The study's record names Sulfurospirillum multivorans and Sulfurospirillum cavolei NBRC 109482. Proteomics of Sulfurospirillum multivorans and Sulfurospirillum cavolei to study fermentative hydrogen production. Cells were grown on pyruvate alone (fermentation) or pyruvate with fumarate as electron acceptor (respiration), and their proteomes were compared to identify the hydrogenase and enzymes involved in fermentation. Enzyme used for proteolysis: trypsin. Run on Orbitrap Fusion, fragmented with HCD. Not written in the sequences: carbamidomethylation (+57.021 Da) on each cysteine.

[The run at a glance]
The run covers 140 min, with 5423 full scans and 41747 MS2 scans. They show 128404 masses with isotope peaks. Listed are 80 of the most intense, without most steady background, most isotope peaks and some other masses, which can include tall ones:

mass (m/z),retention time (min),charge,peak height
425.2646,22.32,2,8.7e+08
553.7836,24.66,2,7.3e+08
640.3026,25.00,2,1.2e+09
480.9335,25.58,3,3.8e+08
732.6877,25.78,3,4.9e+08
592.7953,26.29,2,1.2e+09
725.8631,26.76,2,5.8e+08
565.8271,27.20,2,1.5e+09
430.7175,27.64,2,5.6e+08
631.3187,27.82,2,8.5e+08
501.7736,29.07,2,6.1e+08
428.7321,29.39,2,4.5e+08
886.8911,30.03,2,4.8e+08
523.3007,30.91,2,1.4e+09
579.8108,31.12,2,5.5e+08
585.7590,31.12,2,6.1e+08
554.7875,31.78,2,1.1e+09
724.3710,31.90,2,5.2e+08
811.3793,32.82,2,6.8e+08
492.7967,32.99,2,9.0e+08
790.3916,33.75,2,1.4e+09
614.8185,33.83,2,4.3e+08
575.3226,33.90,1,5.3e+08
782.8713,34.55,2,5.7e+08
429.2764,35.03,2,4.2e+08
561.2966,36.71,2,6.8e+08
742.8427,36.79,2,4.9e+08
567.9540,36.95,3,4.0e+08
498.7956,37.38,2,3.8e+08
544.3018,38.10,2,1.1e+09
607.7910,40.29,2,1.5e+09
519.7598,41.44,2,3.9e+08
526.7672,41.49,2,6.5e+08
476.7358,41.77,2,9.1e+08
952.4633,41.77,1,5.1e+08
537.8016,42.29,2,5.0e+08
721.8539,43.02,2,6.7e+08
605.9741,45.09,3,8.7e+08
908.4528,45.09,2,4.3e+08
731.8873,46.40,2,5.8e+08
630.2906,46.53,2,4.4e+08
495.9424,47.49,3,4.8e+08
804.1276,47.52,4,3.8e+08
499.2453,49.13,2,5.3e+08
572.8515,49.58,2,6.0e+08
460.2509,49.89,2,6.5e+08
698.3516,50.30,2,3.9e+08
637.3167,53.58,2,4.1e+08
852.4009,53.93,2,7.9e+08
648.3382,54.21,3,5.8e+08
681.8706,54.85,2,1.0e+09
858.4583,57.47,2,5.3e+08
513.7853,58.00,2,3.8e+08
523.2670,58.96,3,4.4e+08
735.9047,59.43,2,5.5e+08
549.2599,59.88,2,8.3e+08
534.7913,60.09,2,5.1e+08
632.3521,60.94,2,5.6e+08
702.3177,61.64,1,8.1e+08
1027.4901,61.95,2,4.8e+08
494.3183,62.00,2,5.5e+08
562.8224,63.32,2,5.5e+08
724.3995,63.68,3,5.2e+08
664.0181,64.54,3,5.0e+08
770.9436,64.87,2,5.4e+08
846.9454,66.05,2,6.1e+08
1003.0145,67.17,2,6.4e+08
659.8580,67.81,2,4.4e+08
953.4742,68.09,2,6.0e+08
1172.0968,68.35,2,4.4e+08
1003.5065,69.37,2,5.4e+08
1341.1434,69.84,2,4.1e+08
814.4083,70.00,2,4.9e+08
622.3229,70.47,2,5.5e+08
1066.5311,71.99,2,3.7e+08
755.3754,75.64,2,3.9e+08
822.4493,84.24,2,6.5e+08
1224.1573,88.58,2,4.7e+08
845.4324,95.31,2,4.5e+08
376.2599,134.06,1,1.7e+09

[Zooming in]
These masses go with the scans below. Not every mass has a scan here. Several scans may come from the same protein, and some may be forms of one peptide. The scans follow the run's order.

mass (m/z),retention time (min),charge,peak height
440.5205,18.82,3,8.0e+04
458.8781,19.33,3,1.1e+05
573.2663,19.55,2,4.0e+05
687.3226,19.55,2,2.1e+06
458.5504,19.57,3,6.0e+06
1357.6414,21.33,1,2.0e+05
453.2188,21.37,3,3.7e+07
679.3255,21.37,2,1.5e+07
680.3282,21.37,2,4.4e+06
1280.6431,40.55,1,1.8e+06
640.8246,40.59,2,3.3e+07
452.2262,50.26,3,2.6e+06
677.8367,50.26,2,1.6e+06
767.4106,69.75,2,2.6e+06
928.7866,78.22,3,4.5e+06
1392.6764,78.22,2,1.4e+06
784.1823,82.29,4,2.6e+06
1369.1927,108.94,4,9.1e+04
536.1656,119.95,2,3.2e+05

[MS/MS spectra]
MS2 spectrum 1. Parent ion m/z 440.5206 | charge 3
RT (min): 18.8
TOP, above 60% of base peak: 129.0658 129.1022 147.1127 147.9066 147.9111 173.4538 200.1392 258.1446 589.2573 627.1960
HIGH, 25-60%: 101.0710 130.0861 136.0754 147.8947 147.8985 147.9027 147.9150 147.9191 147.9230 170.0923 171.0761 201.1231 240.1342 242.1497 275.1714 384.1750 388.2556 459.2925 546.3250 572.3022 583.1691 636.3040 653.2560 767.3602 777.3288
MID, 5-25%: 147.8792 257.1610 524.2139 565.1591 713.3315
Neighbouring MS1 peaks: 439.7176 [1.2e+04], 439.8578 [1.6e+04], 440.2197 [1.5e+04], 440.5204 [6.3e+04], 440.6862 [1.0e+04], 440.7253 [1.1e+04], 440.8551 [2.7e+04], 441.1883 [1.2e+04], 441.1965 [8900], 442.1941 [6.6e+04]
Top candidate: none found

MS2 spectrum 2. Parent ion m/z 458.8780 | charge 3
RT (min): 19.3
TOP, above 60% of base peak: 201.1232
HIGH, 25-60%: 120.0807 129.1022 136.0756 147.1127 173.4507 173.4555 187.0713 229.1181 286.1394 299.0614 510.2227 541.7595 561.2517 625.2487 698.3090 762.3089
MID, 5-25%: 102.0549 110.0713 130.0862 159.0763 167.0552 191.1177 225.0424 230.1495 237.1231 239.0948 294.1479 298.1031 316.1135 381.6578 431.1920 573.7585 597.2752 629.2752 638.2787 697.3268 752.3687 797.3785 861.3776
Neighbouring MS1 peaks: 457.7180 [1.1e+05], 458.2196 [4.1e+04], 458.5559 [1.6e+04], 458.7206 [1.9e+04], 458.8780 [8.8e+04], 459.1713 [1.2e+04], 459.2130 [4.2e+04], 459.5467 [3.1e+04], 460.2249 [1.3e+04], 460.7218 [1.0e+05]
Top candidate: VEGEVVHN[Deamidated]SEM[Oxidation]K - very high, 99%
Source protein: Hydrogenase-4 component F, membrane-subunit (hyfF, A0AA86AQ66)
Annotated peaks:
immonium E	102.0549
immonium H	110.0713
y1-H2O	129.1022
y1-NH3	130.0862
y1	147.1127
int(EG-CO)	159.0763
int(EG)	187.0713
a2	201.1232
b2	229.1181
y2-CH4SO	230.1495
b3	286.1394
y2	294.1479
int(EGE-H2O)	298.1031
int(EGE)	316.1135
y6^2	381.6578
y7^2	431.1920
y4	510.2227
y10-CH4SO^2	541.7595
y5-CH4SO	561.2517
y10^2	573.7585
y5	625.2487
y11-H2O^2	629.2752
y11^2	638.2787
y6-CH4SO	698.3090
y6	762.3089
y7-CH4SO	797.3785
y7	861.3776

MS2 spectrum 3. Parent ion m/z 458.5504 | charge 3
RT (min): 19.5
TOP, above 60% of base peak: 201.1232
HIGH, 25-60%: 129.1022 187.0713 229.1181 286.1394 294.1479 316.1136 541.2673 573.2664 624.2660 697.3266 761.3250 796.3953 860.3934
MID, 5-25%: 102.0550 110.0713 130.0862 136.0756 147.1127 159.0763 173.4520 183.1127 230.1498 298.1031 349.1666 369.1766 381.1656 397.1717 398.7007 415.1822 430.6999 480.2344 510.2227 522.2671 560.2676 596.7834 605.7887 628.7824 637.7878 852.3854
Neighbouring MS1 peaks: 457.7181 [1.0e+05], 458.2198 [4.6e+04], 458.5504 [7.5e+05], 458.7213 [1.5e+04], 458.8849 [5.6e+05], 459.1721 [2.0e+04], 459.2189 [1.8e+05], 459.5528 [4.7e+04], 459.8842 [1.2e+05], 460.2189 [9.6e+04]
Compared with scan 2, this peptide measures about 0.98 Da lighter. Shared peaks include scan 2's b2, b3, y1, y2 and y4. Shifted by that mass, divided by the ion's charge: that scan's y5 to 624.2660, y6 to 761.3250, y6^2 to 381.1656, y7 to 860.3934, y7^2 to 430.6999.
Top candidate: VEGEVVHNSEM[Oxidation]K - very high, 99%
Source protein: Hydrogenase-4 component F, membrane-subunit (hyfF, A0AA86AQ66)
Annotated peaks:
immonium E	102.0550
immonium H	110.0713
y1-H2O	129.1022
y1-NH3	130.0862
y1	147.1127
int(EG-CO)	159.0763
int(EG)	187.0713
a2	201.1232
b2	229.1181
y2-CH4SO	230.1498
b3	286.1394
y2	294.1479
int(EGE-H2O)	298.1031
int(EGE)	316.1136
y6-CH4SO^2	349.1666
y6^2	381.1656
b4-H2O	397.1717
y7-CH4SO^2	398.7007
b4	415.1822
y7^2	430.6999
y8^2	480.2344
y4	510.2227
y10-CH4SO^2	541.2673
y5-CH4SO	560.2676
y10^2	573.2664
y11-CH4SO^2	605.7887
y5	624.2660
y11-H2O^2	628.7824
y11^2	637.7878
y6-CH4SO	697.3266
y6	761.3250
y7-CH4SO	796.3953
y7	860.3934

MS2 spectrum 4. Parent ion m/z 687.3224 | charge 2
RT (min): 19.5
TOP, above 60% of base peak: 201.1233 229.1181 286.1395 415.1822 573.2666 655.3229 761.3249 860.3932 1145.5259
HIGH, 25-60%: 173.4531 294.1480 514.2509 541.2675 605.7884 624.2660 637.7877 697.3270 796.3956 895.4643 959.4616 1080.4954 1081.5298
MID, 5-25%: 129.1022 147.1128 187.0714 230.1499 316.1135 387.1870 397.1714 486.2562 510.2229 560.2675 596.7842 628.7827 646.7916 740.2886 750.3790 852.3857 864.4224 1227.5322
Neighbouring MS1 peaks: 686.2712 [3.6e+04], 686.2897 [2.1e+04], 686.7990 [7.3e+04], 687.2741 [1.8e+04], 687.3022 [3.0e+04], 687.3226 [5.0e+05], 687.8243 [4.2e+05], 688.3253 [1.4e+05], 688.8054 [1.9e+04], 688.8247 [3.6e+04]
Same neutral mass as scan 3, in a different charge state and at about the same time. The peaks in common include scan 3's y1, y2, y4, y5, y6, y7, y10^2 and y11^2.
Top candidate: VEGEVVHNSEM[Oxidation]K - very high, 99%
Source protein: Hydrogenase-4 component F, membrane-subunit (hyfF, A0AA86AQ66)
Annotated peaks:
y1-H2O	129.1022
y1	147.1128
int(EG)	187.0714
a2	201.1233
b2	229.1181
y2-CH4SO	230.1499
b3	286.1395
y2	294.1480
int(EGE)	316.1135
a4	387.1870
b4-H2O	397.1714
b4	415.1822
a5	486.2562
y4	510.2229
b5	514.2509
y10-CH4SO^2	541.2675
y5-CH4SO	560.2675
y10^2	573.2666
y11-CH4SO^2	605.7884
y5	624.2660
y11-H2O^2	628.7827
y11^2	637.7877
prec-CH4SO^2	655.3229
y6-CH4SO	697.3270
b7	750.3790
y6	761.3249
y7-CH4SO	796.3956
y7	860.3932
b8	864.4224
y8-CH4SO	895.4643
y8	959.4616
b10	1080.4954
y10-CH4SO	1081.5298
y10	1145.5259
b11	1227.5322

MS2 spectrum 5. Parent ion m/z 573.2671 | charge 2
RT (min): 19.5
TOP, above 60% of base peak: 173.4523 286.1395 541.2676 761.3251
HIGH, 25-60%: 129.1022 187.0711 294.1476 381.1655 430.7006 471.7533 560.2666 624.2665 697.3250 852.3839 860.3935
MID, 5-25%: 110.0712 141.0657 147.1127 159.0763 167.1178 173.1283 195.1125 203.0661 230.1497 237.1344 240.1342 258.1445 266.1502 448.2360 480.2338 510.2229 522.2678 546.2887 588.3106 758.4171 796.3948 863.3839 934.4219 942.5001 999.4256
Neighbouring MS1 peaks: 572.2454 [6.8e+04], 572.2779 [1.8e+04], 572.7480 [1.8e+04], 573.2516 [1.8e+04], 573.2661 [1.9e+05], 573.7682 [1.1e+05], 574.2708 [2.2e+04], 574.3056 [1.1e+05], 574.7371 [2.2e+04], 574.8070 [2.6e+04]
Against scan 3, this peptide measures about 228.11 Da lighter. The two peak together, so the shorter may have broken off the longer in the ion source. The peaks in common include that scan's y2, y4, y5, y6, y6^2, y7, y7^2 and y8^2. Shifted by that mass: scan 3's b4 to 187.0711 (b2 here).
Top candidate: GEVVHNSEM[Oxidation]K - very high, 99%
Source protein: Hydrogenase-4 component F, membrane-subunit (hyfF, A0AA86AQ66)
Annotated peaks:
immonium H	110.0712
y1-H2O	129.1022
y1	147.1127
a2	159.0763
b2	187.0711
y2-CH4SO	230.1497
int(VH)	237.1344
a3	258.1445
b3	286.1395
y2	294.1476
y6^2	381.1655
y7^2	430.7006
y8-CH4SO^2	448.2360
y8^2	480.2338
y4	510.2229
b5	522.2678
prec-CH4SO^2	541.2676
y5-CH4SO	560.2666
y5	624.2665
y6-CH4SO	697.3250
y6	761.3251
y7-CH4SO	796.3948
b8	852.3839
y7	860.3935
b9	999.4256

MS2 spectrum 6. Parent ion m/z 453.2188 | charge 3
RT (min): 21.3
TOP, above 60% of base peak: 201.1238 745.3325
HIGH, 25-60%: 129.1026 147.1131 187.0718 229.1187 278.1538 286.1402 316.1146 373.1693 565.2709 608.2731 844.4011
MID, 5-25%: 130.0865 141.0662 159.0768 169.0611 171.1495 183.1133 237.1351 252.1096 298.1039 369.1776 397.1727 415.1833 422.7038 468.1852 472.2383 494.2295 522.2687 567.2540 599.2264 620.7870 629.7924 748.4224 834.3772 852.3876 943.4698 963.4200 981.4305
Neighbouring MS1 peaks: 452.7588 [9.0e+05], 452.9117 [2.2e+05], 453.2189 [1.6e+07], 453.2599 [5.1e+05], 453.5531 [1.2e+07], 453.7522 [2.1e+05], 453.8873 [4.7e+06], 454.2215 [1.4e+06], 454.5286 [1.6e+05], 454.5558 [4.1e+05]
Relative to scan 3, the neutral mass is about 15.99 Da lighter. Recurring here: scan 3's b2, b3, b4 and y1. Shifted by that mass, divided by the ion's charge: scan 3's y2 to 278.1538, y4 to 494.2295, y5 to 608.2731, y6 to 745.3325, y6^2 to 373.1693.
Top candidate: VEGEVVHNSEMK - very high, 99%
Source protein: Hydrogenase-4 component F, membrane-subunit (hyfF, A0AA86AQ66)
Annotated peaks:
y1-H2O	129.1026
y1-NH3	130.0865
y1	147.1131
int(EG-CO)	159.0768
int(EG-H2O)	169.0611
int(EG)	187.0718
a2	201.1238
b2	229.1187
int(VH)	237.1351
int(HN)	252.1096
y2	278.1538
b3	286.1402
int(EGE-H2O)	298.1039
int(EGE)	316.1146
y6^2	373.1693
b4-H2O	397.1727
b4	415.1833
y7^2	422.7038
int(HNSE)	468.1852
y8^2	472.2383
y4	494.2295
y10^2	565.2709
y5	608.2731
y11-H2O^2	620.7870
y11^2	629.7924
y6	745.3325
y7	844.4011
y8	943.4698

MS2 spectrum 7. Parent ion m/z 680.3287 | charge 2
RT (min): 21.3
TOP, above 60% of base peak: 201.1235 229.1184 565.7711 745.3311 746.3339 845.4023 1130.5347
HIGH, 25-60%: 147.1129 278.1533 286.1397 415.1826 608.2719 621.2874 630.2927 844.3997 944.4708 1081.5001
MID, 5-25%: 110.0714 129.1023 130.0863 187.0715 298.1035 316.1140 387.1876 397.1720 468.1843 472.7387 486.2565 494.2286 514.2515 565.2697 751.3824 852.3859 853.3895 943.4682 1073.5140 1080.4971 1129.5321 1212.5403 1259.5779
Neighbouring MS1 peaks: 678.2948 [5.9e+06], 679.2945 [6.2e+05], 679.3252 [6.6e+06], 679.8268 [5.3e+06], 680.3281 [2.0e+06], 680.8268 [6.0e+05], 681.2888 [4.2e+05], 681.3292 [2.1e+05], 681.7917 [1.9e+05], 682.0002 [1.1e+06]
Top candidate: VEGEVVHNSEMK picked at isotope +2 - very high, 99%
Source protein: Hydrogenase-4 component F, membrane-subunit (hyfF, A0AA86AQ66)
Annotated peaks:
immonium H	110.0714
y1-H2O	129.1023
y1-NH3	130.0863
y1	147.1129
int(EG)	187.0715
a2	201.1235
b2	229.1184
y2	278.1533
b3	286.1397
int(EGE-H2O)	298.1035
int(EGE)	316.1140
a4	387.1876
b4-H2O	397.1720
b4	415.1826
int(HNSE)	468.1843
a5	486.2565
y4	494.2286
b5	514.2515
y10^2	565.2697
y10^2 M+1	565.7711
y5	608.2719
y6	745.3311
y6 M+1	746.3339
y7	844.3997
y7 M+1	845.4023
y8	943.4682
y8 M+1	944.4708
b10	1080.4971
b10 M+1	1081.5001
y10	1129.5321
y10 M+1	1130.5347

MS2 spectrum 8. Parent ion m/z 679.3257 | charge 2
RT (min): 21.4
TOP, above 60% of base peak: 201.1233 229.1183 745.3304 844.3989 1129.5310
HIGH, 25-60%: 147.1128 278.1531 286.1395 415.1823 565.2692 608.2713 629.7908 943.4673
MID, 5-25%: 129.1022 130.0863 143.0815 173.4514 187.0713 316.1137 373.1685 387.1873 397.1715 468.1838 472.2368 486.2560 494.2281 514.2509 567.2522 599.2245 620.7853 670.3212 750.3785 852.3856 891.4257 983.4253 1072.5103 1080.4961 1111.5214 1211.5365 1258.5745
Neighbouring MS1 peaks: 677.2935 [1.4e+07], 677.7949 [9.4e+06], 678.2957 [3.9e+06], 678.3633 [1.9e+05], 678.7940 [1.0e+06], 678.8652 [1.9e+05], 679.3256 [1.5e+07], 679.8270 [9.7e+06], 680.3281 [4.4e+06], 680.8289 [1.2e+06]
The same neutral mass as scan 6, at another charge and at about the same time. Recurring here: scan 6's y5, y6, y6^2, y7, y8, y8^2, y10^2 and y11^2.
Top candidate: VEGEVVHNSEMK - very high, 99%
Source protein: Hydrogenase-4 component F, membrane-subunit (hyfF, A0AA86AQ66)
Annotated peaks:
y1-H2O	129.1022
y1-NH3	130.0863
y1	147.1128
int(EG)	187.0713
a2	201.1233
b2	229.1183
y2	278.1531
b3	286.1395
int(EGE)	316.1137
y6^2	373.1685
a4	387.1873
b4-H2O	397.1715
b4	415.1823
int(HNSE)	468.1838
y8^2	472.2368
a5	486.2560
y4	494.2281
b5	514.2509
y10^2	565.2692
y5	608.2713
y11-H2O^2	620.7853
y11^2	629.7908
prec-H2O^2	670.3212
y6	745.3304
b7	750.3785
y7	844.3989
y8	943.4673
y9	1072.5103
b10	1080.4961
y10-H2O	1111.5214
y10	1129.5310
b11	1211.5365
y11	1258.5745

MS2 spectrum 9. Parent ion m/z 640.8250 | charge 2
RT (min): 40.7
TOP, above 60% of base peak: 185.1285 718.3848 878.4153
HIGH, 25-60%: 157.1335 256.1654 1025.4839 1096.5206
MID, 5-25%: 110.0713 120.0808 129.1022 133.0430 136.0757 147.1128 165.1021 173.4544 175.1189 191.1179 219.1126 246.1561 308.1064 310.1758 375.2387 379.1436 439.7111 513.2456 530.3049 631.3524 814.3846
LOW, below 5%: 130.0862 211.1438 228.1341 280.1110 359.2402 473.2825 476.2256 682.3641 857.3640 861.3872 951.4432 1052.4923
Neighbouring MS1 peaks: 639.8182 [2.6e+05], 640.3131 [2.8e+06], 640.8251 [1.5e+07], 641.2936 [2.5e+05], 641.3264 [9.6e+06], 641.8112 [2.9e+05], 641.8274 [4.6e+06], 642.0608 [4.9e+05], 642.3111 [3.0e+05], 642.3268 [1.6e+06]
Top candidate: ALAFCSTGNIAR - very high, 99%
Source protein: Hydrogenase-4 component F, membrane-subunit (hyfF, A0AA86AQ66)
Annotated peaks:
immonium F	120.0808
immonium C(cam)	133.0430
a2	157.1335
y1	175.1189
b2	185.1285
int(AF-CO)	191.1179
int(AF)	219.1126
int(NI)	228.1341
y2	246.1561
b3	256.1654
int(FC-CO)	280.1110
int(FC)	308.1064
y3	359.2402
int(AFC)	379.1436
y8^2	439.7111
y4	473.2825
y9^2	513.2456
y5	530.3049
y6	631.3524
y7	718.3848
y8-NH3	861.3872
y8	878.4153
y9	1025.4839
y10	1096.5206

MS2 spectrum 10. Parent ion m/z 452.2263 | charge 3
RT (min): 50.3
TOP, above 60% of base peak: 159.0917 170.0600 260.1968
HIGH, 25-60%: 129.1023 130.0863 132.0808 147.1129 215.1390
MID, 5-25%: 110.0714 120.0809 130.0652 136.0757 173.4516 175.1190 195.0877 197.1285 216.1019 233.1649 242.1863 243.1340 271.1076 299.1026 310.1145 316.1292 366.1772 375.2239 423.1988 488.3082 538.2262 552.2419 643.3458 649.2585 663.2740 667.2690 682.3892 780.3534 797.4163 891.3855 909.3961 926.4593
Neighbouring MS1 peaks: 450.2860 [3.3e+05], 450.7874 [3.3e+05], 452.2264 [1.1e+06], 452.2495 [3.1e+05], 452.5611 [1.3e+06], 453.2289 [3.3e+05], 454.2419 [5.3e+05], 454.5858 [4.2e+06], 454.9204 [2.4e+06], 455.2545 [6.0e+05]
Top candidate: WELEDGHIDIK - very high, 99%
Source protein: Hydrogenase-4 component F, membrane-subunit (hyfF, A0AA86AQ66)
Annotated peaks:
immonium H	110.0714
y1-H2O	129.1023
y1-NH3	130.0863
y1	147.1129
immonium W	159.0917
y2-H2O	242.1863
y2	260.1968
int(DGH)	310.1145
b2	316.1292
int(HID)	366.1772
y3	375.2239
int(DGHI)	423.1988
y4	488.3082
y6	682.3892
y7	797.4163
y8	926.4593

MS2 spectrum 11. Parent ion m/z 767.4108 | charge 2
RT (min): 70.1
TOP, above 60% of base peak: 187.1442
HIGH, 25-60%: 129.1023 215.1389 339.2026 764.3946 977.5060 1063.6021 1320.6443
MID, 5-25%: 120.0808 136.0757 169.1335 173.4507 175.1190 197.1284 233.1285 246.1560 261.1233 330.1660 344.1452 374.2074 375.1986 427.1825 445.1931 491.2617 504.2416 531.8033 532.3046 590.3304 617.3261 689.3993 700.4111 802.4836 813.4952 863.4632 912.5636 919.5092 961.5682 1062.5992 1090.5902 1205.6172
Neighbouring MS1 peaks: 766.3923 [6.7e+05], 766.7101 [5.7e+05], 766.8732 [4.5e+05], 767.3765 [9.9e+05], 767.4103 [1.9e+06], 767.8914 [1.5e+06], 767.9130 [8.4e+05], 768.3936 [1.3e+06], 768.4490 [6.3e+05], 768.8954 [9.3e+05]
Top candidate: not identified

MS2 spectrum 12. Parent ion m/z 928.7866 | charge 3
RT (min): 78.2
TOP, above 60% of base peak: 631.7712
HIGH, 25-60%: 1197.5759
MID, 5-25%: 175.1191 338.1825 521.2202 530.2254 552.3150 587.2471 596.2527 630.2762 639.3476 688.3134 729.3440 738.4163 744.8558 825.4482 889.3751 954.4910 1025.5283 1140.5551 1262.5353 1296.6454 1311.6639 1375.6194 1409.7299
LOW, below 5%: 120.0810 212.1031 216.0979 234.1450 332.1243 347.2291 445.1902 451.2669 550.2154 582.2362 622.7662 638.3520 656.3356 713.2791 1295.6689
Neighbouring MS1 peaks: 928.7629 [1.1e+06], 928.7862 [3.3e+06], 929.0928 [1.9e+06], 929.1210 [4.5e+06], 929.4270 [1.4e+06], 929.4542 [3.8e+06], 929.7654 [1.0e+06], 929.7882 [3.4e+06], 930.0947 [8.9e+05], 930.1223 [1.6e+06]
Top candidate: VPMCAAVCSTNALLVGDAESVSTIYR - very high, 99%
Source protein: Ferredoxin (fdhB3, A0AA86ANS0)
Annotated peaks:
y1	175.1191
int(TN)	216.0979
y2	338.1825
y3	451.2669
y4	552.3150
b6	630.2762
y5	639.3476
b7	729.3440
y6	738.4163
y7	825.4482
b8	889.3751
y8	954.4910
y9	1025.5283
y10	1140.5551
y11	1197.5759
b12	1262.5353
y12	1296.6454
b13	1375.6194
y13	1409.7299

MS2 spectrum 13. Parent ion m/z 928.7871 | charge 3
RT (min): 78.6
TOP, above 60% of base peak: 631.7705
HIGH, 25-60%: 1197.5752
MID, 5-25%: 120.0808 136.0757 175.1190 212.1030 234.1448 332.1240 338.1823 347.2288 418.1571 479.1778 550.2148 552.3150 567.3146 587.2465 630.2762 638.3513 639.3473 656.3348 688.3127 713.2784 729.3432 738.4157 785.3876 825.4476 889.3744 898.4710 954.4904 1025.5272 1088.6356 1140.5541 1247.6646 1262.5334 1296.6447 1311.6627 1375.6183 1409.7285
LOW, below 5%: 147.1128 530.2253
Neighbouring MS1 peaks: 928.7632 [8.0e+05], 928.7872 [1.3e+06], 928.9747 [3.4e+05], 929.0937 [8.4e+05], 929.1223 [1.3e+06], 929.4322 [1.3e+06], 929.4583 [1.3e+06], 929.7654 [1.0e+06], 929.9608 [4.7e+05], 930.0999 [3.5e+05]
Same precursor as scan 12 and at about the same time. The peaks in common include scan 12's y6, y7, y8, y9, y10, y11, y12 and y13.
Top candidate: VPMCAAVCSTNALLVGDAESVSTIYR - very high, 99%
Source protein: Ferredoxin (fdhB3, A0AA86ANS0)
Annotated peaks:
immonium Y	136.0757
y1	175.1190
y2	338.1823
y4	552.3150
b6	630.2762
y5	639.3473
b7	729.3432
y6	738.4157
y7	825.4476
b8	889.3744
y8	954.4904
y9	1025.5272
y10	1140.5541
y11	1197.5752
b12	1262.5334
y12	1296.6447
b13	1375.6183
y13	1409.7285

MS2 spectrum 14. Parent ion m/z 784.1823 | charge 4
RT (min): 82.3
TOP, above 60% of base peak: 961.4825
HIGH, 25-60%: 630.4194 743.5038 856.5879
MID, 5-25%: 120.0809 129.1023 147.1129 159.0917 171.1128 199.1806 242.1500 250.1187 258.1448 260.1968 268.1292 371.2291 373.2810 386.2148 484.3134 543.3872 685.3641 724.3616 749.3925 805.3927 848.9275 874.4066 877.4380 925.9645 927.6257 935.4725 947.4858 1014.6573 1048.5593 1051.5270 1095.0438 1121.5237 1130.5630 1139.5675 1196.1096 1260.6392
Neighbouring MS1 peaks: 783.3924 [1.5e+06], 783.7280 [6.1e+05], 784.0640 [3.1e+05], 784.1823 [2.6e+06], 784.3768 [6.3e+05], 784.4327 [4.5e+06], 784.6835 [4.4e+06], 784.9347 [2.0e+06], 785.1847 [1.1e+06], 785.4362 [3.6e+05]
Top candidate: AGLAPTHTWLPDVHAEGPAPTSALLSGILLK - very high, 99%
Source protein: Hydrogenase-4 component F, membrane-subunit (hyfF, A0AA86AQ66)
Annotated peaks:
y1-H2O	129.1023
y1	147.1129
immonium W	159.0917
int(GL)	171.1128
b3	242.1500
int(LSG)	258.1448
y2	260.1968
int(LLSG)	371.2291
y3	373.2810
y5	543.3872
y6	630.4194
y7	743.5038
b8	749.3925
b16^2	848.9275
y8	856.5879
b17^2	877.4380
b18^2	925.9645
y9	927.6257
b9	935.4725
b19^2	961.4825
y10	1014.6573
b10	1048.5593
b21-H2O^2	1051.5270
b22-H2O^2	1095.0438
b23-H2O^2	1130.5630
b23^2	1139.5675
b24^2	1196.1096
b12	1260.6392

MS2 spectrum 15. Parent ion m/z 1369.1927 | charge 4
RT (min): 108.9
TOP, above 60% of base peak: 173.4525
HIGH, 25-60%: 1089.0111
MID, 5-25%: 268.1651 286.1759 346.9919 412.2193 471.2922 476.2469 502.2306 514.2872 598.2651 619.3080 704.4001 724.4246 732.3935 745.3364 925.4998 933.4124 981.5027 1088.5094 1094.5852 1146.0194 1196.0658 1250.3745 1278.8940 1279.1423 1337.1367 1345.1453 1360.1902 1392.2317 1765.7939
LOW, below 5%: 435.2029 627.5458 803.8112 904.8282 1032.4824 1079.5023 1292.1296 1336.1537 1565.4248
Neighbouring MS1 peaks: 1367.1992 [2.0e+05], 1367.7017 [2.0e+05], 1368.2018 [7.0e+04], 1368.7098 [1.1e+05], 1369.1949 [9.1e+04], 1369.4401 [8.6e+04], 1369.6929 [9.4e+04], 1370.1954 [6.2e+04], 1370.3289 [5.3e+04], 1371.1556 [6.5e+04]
Top candidate: unknown

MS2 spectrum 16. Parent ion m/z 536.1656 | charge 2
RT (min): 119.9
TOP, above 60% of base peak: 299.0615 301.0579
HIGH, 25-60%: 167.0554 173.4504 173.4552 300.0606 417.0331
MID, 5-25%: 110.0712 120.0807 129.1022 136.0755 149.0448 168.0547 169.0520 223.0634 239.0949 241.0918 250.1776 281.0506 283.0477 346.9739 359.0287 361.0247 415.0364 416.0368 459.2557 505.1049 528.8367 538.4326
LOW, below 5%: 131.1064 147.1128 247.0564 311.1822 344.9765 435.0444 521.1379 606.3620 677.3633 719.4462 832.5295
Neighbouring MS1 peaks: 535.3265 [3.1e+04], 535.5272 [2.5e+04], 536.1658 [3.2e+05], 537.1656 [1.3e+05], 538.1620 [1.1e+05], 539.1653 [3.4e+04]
Top candidate: unknown

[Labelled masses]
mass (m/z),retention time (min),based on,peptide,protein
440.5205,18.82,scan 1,unknown,-
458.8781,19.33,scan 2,VEGEVVHN[Deamidated]SEM[Oxidation]K,hyfF
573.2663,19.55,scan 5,GEVVHNSEM[Oxidation]K,hyfF
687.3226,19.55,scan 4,VEGEVVHNSEM[Oxidation]K,hyfF
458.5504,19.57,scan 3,VEGEVVHNSEM[Oxidation]K,hyfF
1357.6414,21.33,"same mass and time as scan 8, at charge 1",VEGEVVHNSEMK,hyfF
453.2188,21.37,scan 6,VEGEVVHNSEMK,hyfF
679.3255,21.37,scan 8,VEGEVVHNSEMK,hyfF
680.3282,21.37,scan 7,VEGEVVHNSEMK picked at isotope +2,hyfF
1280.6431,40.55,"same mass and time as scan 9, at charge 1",ALAFCSTGNIAR,hyfF
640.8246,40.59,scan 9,ALAFCSTGNIAR,hyfF
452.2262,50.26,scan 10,WELEDGHIDIK,hyfF
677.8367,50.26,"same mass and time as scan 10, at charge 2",WELEDGHIDIK,hyfF
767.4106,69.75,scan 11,unknown,-
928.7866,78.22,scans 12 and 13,VPMCAAVCSTNALLVGDAESVSTIYR,fdhB3
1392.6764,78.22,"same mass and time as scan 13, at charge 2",VPMCAAVCSTNALLVGDAESVSTIYR,fdhB3
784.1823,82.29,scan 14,AGLAPTHTWLPDVHAEGPAPTSALLSGILLK,hyfF
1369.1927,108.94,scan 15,unknown,-
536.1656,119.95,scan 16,unknown,-

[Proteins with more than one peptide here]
- Scans 2, 3, 4, 5, 6, 7, 8, 9, 10 and 14: 5 peptides of Hydrogenase-4 component F, membrane-subunit (hyfF, A0AA86AQ66). These scans cover residues 93-103, 224-254, 343-354 and 439-450 of its 489 residues.